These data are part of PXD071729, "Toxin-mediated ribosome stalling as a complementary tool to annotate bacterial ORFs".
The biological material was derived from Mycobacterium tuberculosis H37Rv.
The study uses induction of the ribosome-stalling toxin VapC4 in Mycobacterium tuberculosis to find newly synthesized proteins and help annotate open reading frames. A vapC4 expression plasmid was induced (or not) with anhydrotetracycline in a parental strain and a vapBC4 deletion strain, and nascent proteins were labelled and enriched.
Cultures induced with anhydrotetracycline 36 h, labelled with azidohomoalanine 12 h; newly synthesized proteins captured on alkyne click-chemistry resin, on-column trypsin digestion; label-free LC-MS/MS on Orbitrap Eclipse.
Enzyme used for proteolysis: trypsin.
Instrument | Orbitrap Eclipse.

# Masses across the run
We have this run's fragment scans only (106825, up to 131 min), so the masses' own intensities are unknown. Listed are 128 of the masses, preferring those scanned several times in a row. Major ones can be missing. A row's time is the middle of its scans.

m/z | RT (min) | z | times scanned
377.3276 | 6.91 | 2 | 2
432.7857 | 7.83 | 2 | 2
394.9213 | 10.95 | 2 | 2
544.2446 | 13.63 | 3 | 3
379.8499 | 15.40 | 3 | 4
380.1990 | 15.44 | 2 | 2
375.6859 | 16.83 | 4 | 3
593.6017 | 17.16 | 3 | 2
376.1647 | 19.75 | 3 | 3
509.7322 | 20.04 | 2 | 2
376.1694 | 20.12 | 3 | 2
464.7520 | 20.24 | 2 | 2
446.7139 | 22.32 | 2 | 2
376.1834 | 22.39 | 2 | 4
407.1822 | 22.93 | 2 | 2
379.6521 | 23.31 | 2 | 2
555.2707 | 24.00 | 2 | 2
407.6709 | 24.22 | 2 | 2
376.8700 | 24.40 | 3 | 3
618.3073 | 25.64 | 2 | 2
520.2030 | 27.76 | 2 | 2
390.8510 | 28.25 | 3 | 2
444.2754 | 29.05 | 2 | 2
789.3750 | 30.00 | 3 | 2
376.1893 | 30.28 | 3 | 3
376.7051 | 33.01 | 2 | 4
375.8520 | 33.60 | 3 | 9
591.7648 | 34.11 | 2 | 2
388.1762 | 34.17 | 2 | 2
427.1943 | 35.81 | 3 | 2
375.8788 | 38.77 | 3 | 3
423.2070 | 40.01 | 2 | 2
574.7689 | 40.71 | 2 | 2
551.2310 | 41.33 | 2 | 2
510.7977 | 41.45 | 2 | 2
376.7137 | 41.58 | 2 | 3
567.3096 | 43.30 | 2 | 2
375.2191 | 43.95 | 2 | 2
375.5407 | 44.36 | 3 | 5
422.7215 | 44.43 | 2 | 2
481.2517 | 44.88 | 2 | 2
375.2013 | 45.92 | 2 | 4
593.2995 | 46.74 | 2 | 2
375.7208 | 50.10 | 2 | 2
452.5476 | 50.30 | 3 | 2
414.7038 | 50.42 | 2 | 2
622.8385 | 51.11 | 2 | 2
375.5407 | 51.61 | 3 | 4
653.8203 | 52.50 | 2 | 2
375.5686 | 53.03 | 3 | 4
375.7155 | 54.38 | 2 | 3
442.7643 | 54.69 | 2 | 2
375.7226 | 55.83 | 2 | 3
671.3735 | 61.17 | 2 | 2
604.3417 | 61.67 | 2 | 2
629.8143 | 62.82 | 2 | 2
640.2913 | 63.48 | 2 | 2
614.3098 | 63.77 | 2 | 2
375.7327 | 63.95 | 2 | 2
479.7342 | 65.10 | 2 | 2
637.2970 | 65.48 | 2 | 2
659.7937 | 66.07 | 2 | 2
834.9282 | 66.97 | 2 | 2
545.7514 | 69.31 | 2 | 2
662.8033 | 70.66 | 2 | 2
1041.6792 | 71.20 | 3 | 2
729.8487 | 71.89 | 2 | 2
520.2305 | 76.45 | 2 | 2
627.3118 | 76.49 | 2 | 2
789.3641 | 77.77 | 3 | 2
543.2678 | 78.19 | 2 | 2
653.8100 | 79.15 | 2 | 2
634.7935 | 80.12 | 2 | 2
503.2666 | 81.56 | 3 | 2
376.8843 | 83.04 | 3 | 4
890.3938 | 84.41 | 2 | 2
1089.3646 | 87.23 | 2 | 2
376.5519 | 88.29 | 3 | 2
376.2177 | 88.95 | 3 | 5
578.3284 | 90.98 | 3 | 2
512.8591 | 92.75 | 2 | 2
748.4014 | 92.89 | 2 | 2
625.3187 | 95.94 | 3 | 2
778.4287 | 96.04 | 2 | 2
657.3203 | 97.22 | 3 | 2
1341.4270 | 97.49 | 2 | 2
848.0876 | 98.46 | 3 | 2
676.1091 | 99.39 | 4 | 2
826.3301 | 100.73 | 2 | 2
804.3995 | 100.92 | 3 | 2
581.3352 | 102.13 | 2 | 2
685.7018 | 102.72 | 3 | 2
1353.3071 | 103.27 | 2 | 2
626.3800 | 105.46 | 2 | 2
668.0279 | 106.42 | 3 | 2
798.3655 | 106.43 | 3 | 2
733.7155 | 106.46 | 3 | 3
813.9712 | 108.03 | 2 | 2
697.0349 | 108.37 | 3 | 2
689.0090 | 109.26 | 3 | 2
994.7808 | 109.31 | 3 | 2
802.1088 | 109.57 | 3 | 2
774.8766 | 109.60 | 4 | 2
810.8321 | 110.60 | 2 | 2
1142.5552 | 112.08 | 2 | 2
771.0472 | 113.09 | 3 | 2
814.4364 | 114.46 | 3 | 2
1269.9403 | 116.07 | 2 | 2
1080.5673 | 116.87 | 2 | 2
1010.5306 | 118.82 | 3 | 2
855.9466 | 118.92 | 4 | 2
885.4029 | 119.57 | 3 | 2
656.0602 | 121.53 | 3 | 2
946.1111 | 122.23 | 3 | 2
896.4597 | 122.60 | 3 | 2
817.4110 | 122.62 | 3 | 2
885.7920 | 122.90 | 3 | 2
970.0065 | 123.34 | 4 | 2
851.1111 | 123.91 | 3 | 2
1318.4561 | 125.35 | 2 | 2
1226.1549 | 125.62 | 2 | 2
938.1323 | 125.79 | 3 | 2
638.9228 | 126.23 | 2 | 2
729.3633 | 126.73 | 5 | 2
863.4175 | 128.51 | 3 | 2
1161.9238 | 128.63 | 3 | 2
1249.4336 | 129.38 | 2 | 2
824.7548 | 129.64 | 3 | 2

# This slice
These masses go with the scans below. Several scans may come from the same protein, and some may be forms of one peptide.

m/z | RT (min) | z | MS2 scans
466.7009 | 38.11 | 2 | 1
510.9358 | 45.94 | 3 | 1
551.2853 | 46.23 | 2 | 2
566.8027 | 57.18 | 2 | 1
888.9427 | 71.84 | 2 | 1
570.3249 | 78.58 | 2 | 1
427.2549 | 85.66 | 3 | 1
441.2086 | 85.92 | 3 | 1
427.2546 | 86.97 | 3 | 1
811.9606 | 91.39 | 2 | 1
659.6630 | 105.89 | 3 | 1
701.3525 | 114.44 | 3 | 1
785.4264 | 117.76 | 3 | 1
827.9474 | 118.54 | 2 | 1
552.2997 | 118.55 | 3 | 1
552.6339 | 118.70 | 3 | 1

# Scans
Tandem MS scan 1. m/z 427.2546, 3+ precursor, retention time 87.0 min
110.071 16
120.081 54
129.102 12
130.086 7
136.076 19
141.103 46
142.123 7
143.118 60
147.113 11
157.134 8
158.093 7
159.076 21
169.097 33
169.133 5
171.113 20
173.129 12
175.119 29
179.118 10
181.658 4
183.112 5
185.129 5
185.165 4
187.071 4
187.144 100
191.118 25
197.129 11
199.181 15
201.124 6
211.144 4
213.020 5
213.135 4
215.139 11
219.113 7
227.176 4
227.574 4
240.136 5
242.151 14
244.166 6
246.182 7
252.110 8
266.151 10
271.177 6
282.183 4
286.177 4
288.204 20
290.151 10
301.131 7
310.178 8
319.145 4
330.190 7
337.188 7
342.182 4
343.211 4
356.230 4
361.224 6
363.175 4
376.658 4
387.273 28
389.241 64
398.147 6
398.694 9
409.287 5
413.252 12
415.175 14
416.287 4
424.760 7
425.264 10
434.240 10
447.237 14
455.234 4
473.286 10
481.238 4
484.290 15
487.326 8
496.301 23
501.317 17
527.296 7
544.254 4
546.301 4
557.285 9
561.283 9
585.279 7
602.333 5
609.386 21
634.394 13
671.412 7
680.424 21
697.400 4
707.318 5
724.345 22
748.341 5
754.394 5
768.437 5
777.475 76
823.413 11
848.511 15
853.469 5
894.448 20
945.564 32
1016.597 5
Peak annotations:
mz,ion
175.119,y(1)
288.204,y(2)
546.301,y(5)
342.182,y(6)(2+)
754.394,y(7)
853.469,y(8)
201.124,b(2)
158.093,y(1)-NH3
271.177,y(2)-NH3
179.118,y(3)-H2O(2+)
183.112,b(2)-H2O
409.287,b(4)-H2O
173.129,a(2)
110.071,immonium H
Top hit: TVLIVAHGNSLR 90%
Likely co-fragmented peptide: TLAVAVYNHYK, 3+, precursor 426.90. Ions: y(1) 147.113, b(2) 215.139, b(3) 286.177, y(2) 310.178, y(3) 447.237, y(4) 561.283, y(5) 724.345, y(6) 823.413, y(7) 894.448

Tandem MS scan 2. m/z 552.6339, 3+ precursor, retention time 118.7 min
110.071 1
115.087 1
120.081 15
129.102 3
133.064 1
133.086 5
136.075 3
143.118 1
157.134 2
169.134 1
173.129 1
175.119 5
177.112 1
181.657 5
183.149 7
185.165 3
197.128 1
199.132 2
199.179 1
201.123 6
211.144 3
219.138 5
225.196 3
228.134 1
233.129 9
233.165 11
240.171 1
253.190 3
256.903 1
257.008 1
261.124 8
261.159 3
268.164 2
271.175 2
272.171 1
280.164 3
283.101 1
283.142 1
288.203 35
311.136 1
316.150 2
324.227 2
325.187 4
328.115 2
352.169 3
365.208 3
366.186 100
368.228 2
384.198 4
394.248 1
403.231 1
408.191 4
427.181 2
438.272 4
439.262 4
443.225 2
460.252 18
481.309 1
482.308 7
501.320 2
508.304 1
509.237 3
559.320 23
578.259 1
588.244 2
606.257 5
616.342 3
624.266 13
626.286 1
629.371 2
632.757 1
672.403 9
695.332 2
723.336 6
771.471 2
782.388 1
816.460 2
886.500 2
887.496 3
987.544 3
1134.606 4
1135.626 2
Peak annotations:
mz,ion
175.119,y(1)
288.203,y(2)
403.231,y(3)
460.252,y(4)
559.320,y(5)
280.164,y(5)(2+)
672.403,y(6)
771.471,y(7)
886.500,y(8)
987.544,y(9)
1134.606,y(10)
261.159,b(2)
271.175,y(2)-NH3
443.225,y(4)-NH3
233.165,a(2)
316.150,internal TDV
408.191,internal PYF
509.237,internal PYFT
624.266,internal PYFTD
723.336,internal PYFTDV
120.081,immonium F
136.075,immonium Y
887.496,y(8) M+1
Top hit: FLPYFTDVIVGDLR via the M+1 peak 99%

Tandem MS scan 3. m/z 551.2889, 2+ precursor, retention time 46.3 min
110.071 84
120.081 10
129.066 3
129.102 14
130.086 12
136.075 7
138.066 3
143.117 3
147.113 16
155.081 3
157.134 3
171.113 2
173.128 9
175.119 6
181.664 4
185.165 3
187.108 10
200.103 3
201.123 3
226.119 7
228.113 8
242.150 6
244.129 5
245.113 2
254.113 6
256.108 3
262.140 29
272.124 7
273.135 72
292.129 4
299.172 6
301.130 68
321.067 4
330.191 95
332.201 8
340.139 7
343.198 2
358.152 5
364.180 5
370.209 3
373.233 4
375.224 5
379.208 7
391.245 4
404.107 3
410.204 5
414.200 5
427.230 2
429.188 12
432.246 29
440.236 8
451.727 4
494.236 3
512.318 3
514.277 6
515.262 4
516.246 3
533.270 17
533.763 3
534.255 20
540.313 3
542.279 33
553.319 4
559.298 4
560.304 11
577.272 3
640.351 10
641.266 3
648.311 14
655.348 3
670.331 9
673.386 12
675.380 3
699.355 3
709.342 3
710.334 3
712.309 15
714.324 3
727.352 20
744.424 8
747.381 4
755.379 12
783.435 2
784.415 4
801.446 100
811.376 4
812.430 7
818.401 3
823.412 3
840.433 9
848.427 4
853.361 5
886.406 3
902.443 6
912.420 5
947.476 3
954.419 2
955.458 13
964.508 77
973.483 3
Peak annotations:
mz,ion
147.113,y(1)
262.140,y(2)
375.224,y(3)
432.246,y(4)
560.304,y(5)
673.386,y(6)
744.424,y(7)
801.446,y(8)
964.508,y(9)
301.130,b(2)
358.152,b(3)
429.188,b(4)
670.331,b(6)
727.352,b(7)
364.180,b(7)(2+)
840.433,b(8)
955.458,b(9)
129.102,y(1)-H2O
130.086,y(1)-NH3
244.129,y(2)-H2O
245.113,y(2)-NH3
783.435,y(8)-H2O
784.415,y(8)-NH3
947.476,y(9)-NH3
340.139,b(3)-H2O
709.342,b(7)-H2O
823.412,b(8)-NH3
273.135,a(2)
699.355,a(7)
129.066,internal GA
143.117,internal GL-CO
171.113,internal GL
242.150,internal LQ
292.129,internal YGA
299.172,internal LQG
370.209,internal GALQ
414.200,internal QGLD
110.071,immonium H
136.075,immonium Y
Top hit: HYGALQGLDK 99%
Likely co-fragmented peptide: STTVAM(+15.99)DFGR, 2+, precursor 550.76. Ions: y(1) 175.119, y(3) 379.208, y(4) 494.236, y(6) 712.309, y(7) 811.376, y(8) 912.420

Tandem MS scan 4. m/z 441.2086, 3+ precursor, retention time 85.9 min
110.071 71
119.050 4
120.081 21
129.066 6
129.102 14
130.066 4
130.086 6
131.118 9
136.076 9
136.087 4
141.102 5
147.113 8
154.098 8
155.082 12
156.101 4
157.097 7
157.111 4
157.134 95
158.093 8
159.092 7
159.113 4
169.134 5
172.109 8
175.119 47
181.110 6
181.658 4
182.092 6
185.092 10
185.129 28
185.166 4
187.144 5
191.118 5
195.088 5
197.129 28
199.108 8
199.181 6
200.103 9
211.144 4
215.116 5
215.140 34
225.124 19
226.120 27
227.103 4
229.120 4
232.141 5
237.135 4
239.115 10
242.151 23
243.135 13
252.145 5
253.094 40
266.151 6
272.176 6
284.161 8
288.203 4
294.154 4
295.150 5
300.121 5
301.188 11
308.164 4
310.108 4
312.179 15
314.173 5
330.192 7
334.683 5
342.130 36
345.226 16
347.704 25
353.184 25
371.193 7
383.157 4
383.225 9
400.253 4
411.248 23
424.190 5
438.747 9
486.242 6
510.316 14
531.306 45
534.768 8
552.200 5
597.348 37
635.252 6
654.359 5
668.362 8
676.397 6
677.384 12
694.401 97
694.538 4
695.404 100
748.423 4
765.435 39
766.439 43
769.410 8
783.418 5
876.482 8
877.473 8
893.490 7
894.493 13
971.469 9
Peak annotations: none
Top hit: no reliable match
Several fragments fit a peptide of similar m/z: ALELQAPSVVHR, 3+, precursor 440.59. Ions: y(1) 175.119, b(2) 185.129, y(2) 312.179, b(3) 314.173, y(3) 411.248, y(4) 510.316, y(5) 597.348, y(6) 694.401, y(7) 765.435, y(8) 893.490

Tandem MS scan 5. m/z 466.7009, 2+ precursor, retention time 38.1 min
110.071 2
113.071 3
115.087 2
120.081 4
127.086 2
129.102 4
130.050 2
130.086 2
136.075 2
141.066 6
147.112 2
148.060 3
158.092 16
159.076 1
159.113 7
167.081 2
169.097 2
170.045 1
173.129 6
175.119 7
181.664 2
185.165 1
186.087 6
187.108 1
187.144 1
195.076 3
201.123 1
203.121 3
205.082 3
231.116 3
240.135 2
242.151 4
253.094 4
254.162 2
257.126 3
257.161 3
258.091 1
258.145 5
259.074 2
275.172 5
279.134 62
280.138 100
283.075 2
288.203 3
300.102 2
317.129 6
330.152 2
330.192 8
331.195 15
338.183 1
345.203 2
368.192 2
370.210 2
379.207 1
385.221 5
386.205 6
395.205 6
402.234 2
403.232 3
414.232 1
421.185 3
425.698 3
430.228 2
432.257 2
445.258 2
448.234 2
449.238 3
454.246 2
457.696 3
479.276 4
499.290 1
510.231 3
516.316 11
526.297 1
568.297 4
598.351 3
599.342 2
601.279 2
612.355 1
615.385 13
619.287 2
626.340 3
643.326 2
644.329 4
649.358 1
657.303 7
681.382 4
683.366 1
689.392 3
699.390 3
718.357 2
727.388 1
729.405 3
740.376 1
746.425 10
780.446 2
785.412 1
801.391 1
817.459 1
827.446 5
Peak annotations:
mz,ion
175.119,y(1)
338.183,y(2)
395.205,y(3)
510.231,y(4)
657.303,y(5)
158.092,y(1)-NH3
258.091,b(2)-H2O
259.074,b(2)-NH3
457.696,precursor-H2O(2+)
120.081,immonium F
136.075,immonium Y
Top hit: QM(+15.99)FDGYR 90%
Likely co-fragmented peptide: NAMVLQQK, 2+, precursor 466.26. Ions: y(1) 147.112, b(2) 186.087, y(2) 275.172, b(3) 317.129, y(3) 403.232, y(4) 516.316, y(5) 615.385, y(6) 746.425, y(7) 817.459

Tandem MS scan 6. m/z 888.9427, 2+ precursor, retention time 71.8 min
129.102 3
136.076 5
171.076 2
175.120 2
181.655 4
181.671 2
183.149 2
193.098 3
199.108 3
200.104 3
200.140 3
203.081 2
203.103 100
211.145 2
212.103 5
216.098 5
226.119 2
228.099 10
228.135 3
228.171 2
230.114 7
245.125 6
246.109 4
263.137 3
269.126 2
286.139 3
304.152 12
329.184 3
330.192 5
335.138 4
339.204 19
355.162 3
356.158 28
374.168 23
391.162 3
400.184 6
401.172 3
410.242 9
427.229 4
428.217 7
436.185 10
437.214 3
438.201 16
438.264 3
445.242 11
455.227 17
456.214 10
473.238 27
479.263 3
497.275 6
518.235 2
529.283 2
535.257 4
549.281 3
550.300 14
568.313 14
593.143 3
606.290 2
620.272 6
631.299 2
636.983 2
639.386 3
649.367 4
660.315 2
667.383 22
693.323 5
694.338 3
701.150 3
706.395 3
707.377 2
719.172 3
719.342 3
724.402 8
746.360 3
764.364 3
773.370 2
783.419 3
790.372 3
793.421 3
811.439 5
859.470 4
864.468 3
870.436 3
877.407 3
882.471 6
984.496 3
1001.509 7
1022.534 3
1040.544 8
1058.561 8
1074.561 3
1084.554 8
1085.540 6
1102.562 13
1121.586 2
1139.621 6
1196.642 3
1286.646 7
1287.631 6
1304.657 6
Peak annotations:
mz,ion
203.103,y(2)
304.152,y(3)
1304.657,y(13)
246.109,b(3)
374.168,b(4)
473.238,b(5)
811.439,b(8)
882.471,b(9)
1040.544,b(11)
1139.621,b(12)
1196.642,b(13)
286.139,y(3)-H2O
400.184,y(4)-H2O
401.172,y(4)-NH3
620.272,y(6)-H2O
719.342,y(7)-H2O
790.372,y(8)-H2O
877.407,y(9)-H2O
1286.646,y(13)-H2O
1287.631,y(13)-NH3
228.099,b(3)-H2O
356.158,b(4)-H2O
455.227,b(5)-H2O
456.214,b(5)-NH3
793.421,b(8)-H2O
864.468,b(9)-H2O
1022.534,b(11)-H2O
1121.586,b(12)-H2O
445.242,a(5)
183.149,internal PL-CO
199.108,internal TP
200.104,internal QA
200.140,internal QV-CO
211.145,internal PL
212.103,internal TQ-H2O
216.098,internal NT
228.135,internal QV
230.114,internal TQ
329.184,internal TQV
335.138,internal GYN
339.204,internal PLQ
410.242,internal PLQA
436.185,internal GYNT
497.275,internal PLQAS
568.313,internal PLQASA
136.076,immonium Y
Top hit: SGTQVPLQASAVGYNTPS 99%

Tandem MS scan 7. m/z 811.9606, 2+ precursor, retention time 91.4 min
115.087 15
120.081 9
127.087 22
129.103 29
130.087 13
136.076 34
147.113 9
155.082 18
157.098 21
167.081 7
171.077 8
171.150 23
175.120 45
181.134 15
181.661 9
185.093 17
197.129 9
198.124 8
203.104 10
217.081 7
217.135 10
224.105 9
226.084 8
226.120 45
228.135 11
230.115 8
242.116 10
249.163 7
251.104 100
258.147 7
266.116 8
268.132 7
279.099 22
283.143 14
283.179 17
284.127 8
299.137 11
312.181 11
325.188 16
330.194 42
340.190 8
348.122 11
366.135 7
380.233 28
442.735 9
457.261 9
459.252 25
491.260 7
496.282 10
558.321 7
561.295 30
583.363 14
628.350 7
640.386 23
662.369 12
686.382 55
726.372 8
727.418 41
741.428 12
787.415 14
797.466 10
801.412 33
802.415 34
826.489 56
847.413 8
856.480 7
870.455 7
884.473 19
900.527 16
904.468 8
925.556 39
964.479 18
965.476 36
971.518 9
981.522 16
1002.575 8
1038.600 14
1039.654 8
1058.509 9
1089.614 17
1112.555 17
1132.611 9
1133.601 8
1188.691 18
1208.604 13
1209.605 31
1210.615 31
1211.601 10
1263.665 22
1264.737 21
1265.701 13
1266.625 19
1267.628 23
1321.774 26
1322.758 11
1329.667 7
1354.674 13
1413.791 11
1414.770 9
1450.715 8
Peak annotations:
mz,ion
175.120,y(1)
583.363,y(5)
640.386,y(6)
727.418,y(7)
826.489,y(8)
925.556,y(9)
1264.737,y(12)
1321.774,y(13)
203.104,b(2)
185.093,b(2)-H2O
Top hit: TTVGPELVVSGPPLTR 99%
Likely co-fragmented peptide: DYSTQNASGGPSGPFYDGAVFHR, 3+, precursor 810.70. Ions: b(2) 279.099, y(2) 312.181, b(3) 366.135, y(3) 459.252, y(4) 558.321, y(6) 686.382, y(7) 801.412, y(8) 964.479, y(10) 1208.604

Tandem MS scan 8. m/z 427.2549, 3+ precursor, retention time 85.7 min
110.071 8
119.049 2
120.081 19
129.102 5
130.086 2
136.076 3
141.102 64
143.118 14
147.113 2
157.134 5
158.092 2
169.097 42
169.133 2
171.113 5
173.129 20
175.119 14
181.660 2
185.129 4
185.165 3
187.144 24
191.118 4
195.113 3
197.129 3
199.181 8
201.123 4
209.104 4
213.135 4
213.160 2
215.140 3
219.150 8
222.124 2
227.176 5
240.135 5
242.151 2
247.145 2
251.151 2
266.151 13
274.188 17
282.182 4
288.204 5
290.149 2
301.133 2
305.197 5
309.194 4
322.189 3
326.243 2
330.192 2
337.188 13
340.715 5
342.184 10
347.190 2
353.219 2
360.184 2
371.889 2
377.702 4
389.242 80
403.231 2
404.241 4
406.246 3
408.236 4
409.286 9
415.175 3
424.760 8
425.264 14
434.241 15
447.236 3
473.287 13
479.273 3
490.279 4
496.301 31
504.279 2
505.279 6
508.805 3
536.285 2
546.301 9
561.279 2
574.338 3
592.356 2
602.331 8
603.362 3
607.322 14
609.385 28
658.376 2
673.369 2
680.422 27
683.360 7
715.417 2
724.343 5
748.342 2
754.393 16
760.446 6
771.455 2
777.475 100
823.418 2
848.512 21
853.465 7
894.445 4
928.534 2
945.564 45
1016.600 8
Same precursor as scan 1. Shared peaks include that scan's b(2), y(1), y(2), y(5), y(6)(2+), y(7) and y(8).
Peak annotations:
mz,ion
175.119,y(1)
288.204,y(2)
546.301,y(5)
683.360,y(6)
342.184,y(6)(2+)
754.393,y(7)
377.702,y(7)(2+)
853.465,y(8)
201.123,b(2)
158.092,y(1)-NH3
409.286,b(4)-H2O
173.129,a(2)
110.071,immonium H
Top hit: TVLIVAHGNSLR 90%

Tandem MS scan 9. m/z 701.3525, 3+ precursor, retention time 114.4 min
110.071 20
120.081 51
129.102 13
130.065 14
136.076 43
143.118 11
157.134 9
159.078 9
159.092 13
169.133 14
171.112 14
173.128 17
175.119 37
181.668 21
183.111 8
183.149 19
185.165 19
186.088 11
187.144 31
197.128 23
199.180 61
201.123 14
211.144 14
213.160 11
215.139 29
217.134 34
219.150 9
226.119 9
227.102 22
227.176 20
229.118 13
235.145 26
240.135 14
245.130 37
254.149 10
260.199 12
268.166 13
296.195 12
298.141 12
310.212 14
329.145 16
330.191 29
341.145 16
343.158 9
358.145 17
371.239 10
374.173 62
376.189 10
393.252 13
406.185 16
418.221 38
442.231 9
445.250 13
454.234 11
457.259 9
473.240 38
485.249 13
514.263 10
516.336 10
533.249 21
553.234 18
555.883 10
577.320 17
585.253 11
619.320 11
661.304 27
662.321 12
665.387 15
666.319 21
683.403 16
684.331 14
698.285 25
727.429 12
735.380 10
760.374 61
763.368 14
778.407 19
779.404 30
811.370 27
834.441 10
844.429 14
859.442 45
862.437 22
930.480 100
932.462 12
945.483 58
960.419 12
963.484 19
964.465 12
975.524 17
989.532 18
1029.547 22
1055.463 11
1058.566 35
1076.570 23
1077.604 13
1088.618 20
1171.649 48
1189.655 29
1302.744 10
Peak annotations:
mz,ion
175.119,y(1)
418.221,y(3)
533.249,y(4)
661.304,y(5)
760.374,y(6)
859.442,y(7)
930.480,y(8)
1029.547,y(9)
960.419,b(8)
245.130,b(2)-H2O
235.145,a(2)
341.145,internal PEN
358.145,internal PEM
442.231,internal VVQD
698.285,internal PEMPEN
136.076,immonium Y
159.092,immonium W
Top hit: VYPEMPENLVAVVQDGWR 99%

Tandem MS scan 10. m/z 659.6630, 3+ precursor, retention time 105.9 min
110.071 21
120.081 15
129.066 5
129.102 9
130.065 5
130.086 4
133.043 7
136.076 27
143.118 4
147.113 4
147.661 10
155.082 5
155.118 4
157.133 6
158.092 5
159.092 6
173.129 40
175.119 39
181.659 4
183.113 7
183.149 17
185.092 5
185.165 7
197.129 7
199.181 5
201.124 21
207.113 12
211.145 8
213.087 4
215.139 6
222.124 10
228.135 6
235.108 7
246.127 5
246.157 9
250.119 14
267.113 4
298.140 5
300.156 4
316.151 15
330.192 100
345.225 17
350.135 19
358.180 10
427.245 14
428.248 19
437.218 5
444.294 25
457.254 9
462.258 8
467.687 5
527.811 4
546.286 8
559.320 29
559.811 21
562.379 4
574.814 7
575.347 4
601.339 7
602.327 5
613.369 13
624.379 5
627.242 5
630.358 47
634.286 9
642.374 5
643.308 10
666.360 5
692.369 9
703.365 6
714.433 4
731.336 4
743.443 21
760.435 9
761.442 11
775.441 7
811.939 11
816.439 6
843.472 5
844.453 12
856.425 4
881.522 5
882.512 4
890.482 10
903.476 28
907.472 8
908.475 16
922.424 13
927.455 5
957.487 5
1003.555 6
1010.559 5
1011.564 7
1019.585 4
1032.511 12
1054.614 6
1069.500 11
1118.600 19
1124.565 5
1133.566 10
Peak annotations:
mz,ion
175.119,y(1)
246.157,y(2)
345.225,y(3)
444.294,y(4)
559.320,y(5)
630.358,y(6)
743.443,y(7)
903.476,y(8)
1032.511,y(9)
1133.566,y(10)
235.108,b(2)
350.135,b(3)
634.286,b(7)
731.336,b(8)
158.092,y(1)-NH3
927.455,b(10)-H2O
207.113,a(2)
228.135,internal IGG
300.156,internal ADI
133.043,immonium C(cam)
136.076,immonium Y
Top hit: YADIGGGPLTEC(+57.02)LADVVAR 99%

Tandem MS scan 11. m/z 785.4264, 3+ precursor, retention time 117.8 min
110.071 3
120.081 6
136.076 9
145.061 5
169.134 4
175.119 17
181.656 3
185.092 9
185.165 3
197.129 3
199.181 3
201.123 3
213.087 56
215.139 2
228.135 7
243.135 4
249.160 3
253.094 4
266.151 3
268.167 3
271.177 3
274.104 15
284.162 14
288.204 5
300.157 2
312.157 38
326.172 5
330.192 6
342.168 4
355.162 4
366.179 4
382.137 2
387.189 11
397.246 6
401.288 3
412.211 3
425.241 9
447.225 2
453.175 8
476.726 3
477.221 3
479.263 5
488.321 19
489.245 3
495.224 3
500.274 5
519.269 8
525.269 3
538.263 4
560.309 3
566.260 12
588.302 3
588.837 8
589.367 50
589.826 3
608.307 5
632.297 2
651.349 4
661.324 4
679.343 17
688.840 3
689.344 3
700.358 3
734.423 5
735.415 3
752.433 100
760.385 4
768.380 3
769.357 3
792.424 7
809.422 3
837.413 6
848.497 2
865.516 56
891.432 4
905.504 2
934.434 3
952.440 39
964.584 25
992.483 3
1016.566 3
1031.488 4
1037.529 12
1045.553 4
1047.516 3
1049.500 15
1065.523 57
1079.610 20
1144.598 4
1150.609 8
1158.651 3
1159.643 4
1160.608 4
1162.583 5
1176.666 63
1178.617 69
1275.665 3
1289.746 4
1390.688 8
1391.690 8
Peak annotations:
mz,ion
175.119,y(1)
288.204,y(2)
401.288,y(3)
488.321,y(4)
589.367,y(5)
752.433,y(6)
865.516,y(7)
964.584,y(8)
1079.610,y(9)
1176.666,y(10)
588.837,y(10)(2+)
1289.746,y(11)
145.061,b(2)
274.104,b(3)
387.189,b(4)
500.274,b(5)
700.358,b(7)
837.413,b(8)
952.440,b(9)
476.726,b(9)(2+)
1065.523,b(10)
1178.617,b(11)
1275.665,b(12)
1390.688,b(13)
271.177,y(2)-NH3
734.423,y(6)-H2O
848.497,y(7)-NH3
1158.651,y(10)-H2O
1159.643,y(10)-NH3
934.434,b(9)-H2O
1047.516,b(10)-H2O
1160.608,b(11)-H2O
809.422,a(8)
1037.529,a(10)
1150.609,a(11)
185.092,internal PD-CO
201.123,internal SL
213.087,internal PD
215.139,internal EL-CO
243.135,internal EL
253.094,internal HD
300.157,internal GEL
312.157,internal PDV
326.172,internal LPD
366.179,internal HDL
382.137,internal EHD
425.241,internal LPDV
453.175,internal AEHD
479.263,internal HDLL
495.224,internal EHDL
588.302,internal PDVLY
110.071,immonium H
136.076,immonium Y
1391.690,b(13) M+1
Top hit: SGELIAEHDLLPDVLYTSLLR 99%

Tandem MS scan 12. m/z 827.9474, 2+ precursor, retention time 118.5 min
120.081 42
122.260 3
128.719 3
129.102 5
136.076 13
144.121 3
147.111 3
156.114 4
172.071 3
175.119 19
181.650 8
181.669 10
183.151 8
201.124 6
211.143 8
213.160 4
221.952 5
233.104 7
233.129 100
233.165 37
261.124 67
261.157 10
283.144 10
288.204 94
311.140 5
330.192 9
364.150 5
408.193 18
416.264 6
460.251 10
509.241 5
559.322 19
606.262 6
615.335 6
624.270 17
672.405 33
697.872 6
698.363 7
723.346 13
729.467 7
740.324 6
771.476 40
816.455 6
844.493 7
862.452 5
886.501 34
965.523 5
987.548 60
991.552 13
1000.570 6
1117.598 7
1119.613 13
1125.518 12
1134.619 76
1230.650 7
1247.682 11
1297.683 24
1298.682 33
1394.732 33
Peak annotations:
mz,ion
175.119,y(1)
288.204,y(2)
460.251,y(4)
559.322,y(5)
672.405,y(6)
771.476,y(7)
886.501,y(8)
987.548,y(9)
1134.619,y(10)
1297.683,y(11)
1394.732,y(12)
697.872,y(12)(2+)
261.157,b(2)
1117.598,y(10)-NH3
233.165,a(2)
183.151,internal LP-CO
211.143,internal LP
213.160,internal VI
233.129,internal PY-CO
261.124,internal PY
283.144,internal YF-CO
311.140,internal YF
364.150,internal FTD
408.193,internal PYF
509.241,internal PYFT
624.270,internal PYFTD
120.081,immonium F
136.076,immonium Y
1298.682,y(11) M+1
Top hit: FLPYFTDVIVGDLR 99%

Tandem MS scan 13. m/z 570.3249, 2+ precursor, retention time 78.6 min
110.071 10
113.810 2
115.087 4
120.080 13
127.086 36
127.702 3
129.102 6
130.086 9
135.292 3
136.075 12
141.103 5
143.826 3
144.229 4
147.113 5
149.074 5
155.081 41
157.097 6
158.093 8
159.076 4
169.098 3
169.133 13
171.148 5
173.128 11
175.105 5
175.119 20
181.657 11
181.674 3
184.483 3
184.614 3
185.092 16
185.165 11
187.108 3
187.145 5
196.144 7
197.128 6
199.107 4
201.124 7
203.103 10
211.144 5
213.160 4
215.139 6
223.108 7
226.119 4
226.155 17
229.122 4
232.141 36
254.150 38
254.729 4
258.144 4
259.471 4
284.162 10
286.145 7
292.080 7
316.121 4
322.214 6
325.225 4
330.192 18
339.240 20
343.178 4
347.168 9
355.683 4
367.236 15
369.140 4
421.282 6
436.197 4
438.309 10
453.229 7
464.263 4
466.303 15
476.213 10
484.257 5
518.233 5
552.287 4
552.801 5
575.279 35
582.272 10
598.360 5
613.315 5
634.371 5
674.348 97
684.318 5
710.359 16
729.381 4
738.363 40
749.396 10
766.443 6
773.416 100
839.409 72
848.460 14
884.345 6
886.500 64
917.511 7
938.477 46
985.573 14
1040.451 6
Peak annotations:
mz,ion
175.119,y(1)
232.141,y(2)
347.168,y(3)
476.213,y(4)
575.279,y(5)
674.348,y(6)
773.416,y(7)
886.500,y(8)
985.573,y(9)
155.081,b(2)
254.150,b(3)
367.236,b(4)
466.303,b(5)
158.093,y(1)-NH3
127.086,a(2)
226.155,a(3)
339.240,a(4)
438.309,a(5)
169.133,internal PV-CO
185.165,internal VL-CO
197.128,internal PV
213.160,internal VL
Top hit: GPVLVVVEDGR 99%

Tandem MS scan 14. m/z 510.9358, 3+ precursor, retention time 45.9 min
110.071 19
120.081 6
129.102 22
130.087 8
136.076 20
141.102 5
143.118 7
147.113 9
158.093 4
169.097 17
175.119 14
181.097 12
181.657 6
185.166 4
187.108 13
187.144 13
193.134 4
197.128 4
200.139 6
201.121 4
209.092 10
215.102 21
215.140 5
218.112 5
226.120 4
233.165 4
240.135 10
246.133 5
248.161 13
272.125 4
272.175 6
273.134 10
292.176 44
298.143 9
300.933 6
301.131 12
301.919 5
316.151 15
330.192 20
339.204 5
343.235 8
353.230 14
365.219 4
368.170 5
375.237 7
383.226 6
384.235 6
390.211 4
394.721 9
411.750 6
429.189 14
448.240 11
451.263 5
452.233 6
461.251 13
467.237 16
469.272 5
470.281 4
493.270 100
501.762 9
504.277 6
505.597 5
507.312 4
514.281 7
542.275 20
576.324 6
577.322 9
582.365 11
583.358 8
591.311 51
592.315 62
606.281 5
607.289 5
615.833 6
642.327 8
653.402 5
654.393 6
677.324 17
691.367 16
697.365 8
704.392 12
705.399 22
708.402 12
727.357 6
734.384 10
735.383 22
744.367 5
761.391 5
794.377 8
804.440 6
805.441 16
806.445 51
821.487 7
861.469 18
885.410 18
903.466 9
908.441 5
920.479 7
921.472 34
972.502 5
Against scan 3, the neutral mass is about 429.22 Da heavier. Shared peaks include that scan's b(2), b(4), b(7) and y(1). Shifted by that mass: that scan's y(2) to 691.367 (y(6) here), y(3) to 804.440 (y(7) here), y(4) to 861.469 (y(8) here).
Peak annotations:
mz,ion
147.113,y(1)
248.161,y(2)
448.240,y(4)
576.324,y(5)
691.367,y(6)
804.440,y(7)
861.469,y(8)
615.833,y(12)(2+)
697.365,y(13)(2+)
301.131,b(2)
429.189,b(4)
542.275,b(5)
727.357,b(7)
642.327,b(12)(2+)
129.102,y(1)-H2O
130.087,y(1)-NH3
972.502,y(9)-NH3
273.134,a(2)
514.281,a(5)
110.071,immonium H
136.076,immonium Y
Top hit: HYGALQGLDKAETK 99%
Likely co-fragmented peptide: VDTISEVTR, 2+, precursor 510.27. Ions: y(1) 175.119, b(2) 215.102, b(3) 316.151, y(3) 375.237, y(4) 504.277, y(5) 591.311, y(6) 704.392, y(7) 805.441

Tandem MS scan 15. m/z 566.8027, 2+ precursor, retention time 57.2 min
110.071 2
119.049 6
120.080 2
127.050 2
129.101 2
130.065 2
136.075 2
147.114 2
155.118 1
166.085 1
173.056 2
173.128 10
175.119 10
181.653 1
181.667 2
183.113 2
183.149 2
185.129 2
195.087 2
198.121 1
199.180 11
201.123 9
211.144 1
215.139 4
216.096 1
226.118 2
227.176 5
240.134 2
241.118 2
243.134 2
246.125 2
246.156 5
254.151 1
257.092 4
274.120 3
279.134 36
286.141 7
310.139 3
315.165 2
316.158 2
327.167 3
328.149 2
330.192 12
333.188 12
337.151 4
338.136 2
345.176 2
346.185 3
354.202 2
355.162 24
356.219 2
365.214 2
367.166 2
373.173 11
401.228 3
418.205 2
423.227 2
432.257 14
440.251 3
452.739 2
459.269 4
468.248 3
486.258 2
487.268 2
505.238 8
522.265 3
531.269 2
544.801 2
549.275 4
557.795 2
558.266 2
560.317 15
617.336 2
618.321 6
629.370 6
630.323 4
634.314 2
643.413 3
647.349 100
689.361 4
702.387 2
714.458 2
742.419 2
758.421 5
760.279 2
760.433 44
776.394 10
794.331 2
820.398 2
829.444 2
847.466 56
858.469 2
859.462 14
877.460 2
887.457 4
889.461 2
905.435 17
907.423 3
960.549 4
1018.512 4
Peak annotations:
mz,ion
175.119,y(1)
246.156,y(2)
333.188,y(3)
432.257,y(4)
560.317,y(5)
647.349,y(6)
760.433,y(7)
847.466,y(8)
960.549,y(9)
173.056,b(2)
286.141,b(3)
373.173,b(4)
486.258,b(5)
887.457,b(9)
630.323,y(6)-NH3
742.419,y(7)-H2O
355.162,b(4)-H2O
468.248,b(5)-H2O
345.176,a(4)
557.795,precursor-H2O(2+)
173.128,internal LS-CO
183.113,internal LS-H2O
201.123,internal LS
216.096,internal SQ
315.165,internal SQV
Top hit: GDLSISQVSAR 99%

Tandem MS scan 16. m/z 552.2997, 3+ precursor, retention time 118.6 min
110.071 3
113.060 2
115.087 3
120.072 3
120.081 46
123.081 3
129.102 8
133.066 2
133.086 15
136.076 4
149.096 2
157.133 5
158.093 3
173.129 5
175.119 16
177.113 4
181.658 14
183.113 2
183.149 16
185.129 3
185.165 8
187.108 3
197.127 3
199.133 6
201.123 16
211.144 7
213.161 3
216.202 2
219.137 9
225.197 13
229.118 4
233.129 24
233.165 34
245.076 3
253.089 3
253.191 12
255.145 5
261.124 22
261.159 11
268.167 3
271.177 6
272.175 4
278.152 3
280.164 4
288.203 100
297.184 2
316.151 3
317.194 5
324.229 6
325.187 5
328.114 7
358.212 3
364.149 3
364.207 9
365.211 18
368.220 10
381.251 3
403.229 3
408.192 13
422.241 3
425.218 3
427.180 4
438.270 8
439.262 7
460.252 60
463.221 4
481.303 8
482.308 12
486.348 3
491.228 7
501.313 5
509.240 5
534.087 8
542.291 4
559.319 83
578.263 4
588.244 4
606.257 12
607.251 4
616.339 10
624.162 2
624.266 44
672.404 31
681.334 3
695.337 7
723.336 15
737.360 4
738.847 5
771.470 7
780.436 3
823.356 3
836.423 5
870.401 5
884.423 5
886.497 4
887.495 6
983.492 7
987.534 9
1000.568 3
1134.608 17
Same neutral mass as scan 12, at another charge and at about the same time. Shared peaks include that scan's y(1), y(2), y(4), y(5), y(6), y(7), y(8) and y(10).
Peak annotations:
mz,ion
175.119,y(1)
288.203,y(2)
403.229,y(3)
460.252,y(4)
559.319,y(5)
280.164,y(5)(2+)
672.404,y(6)
771.470,y(7)
886.497,y(8)
1134.608,y(10)
261.159,b(2)
358.212,b(3)
884.423,b(7)
983.492,b(8)
158.093,y(1)-NH3
271.177,y(2)-NH3
542.291,y(5)-NH3
233.165,a(2)
183.149,internal LP-CO
185.165,internal VI-CO
211.144,internal LP
213.161,internal VI
233.129,internal PY-CO
261.124,internal PY
316.151,internal TDV
364.149,internal FTD
408.192,internal PYF
463.221,internal FTDV
509.240,internal PYFT
624.266,internal PYFTD
723.336,internal PYFTDV
120.081,immonium F
136.076,immonium Y
Top hit: FLPYFTDVIVGDLR 99%
Likely co-fragmented peptide: DIPDDVLASLDAIAAR, 3+, precursor 552.29. Ions: b(2) 229.118, y(3) 317.194, y(5) 501.313, y(6) 616.339, y(9) 887.495

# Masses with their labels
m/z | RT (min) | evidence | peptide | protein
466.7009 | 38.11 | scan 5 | QM(+15.99)FDGYR | Conserved protein (O53619)
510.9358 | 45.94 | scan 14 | HYGALQGLDKAETK | gpmA
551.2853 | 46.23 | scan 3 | HYGALQGLDK | gpmA
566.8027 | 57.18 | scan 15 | GDLSISQVSAR | Conserved protein (O53619)
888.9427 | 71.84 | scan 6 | SGTQVPLQASAVGYNTPS | Conserved protein (O53619)
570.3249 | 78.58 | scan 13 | GPVLVVVEDGR | Conserved protein (O53619)
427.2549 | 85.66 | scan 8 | TVLIVAHGNSLR | gpmA
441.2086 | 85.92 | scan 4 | unlabelled | -
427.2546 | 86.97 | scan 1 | TVLIVAHGNSLR | gpmA
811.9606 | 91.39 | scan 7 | TTVGPELVVSGPPLTR | Conserved protein (O53619)
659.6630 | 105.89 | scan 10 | YADIGGGPLTEC(+57.02)LADVVAR | gpmA
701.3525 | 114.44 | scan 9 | VYPEMPENLVAVVQDGWR | Conserved protein (O53619)
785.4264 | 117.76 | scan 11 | SGELIAEHDLLPDVLYTSLLR | gpmA
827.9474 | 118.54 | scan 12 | FLPYFTDVIVGDLR | gpmA
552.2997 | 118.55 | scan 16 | FLPYFTDVIVGDLR | gpmA
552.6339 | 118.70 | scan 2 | FLPYFTDVIVGDLR via the M+1 peak | gpmA

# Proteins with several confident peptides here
- Scans 1, 2, 3, 8, 10, 11, 12, 14 and 16: 6 peptides of 2,3-bisphosphoglycerate-dependent phosphoglycerate mutase (gpmA, P9WIC9). These scans cover residues 42-62, 92-105, 141-173 and 177-188 of its 249 residues.
- Scans 5, 6, 7, 9, 13 and 15: 6 peptides of Conserved protein (Rv0074, O53619). These scans cover residues 2-12, 22-28, 32-42, 136-151, 279-296 and 394-411 of its 411 residues.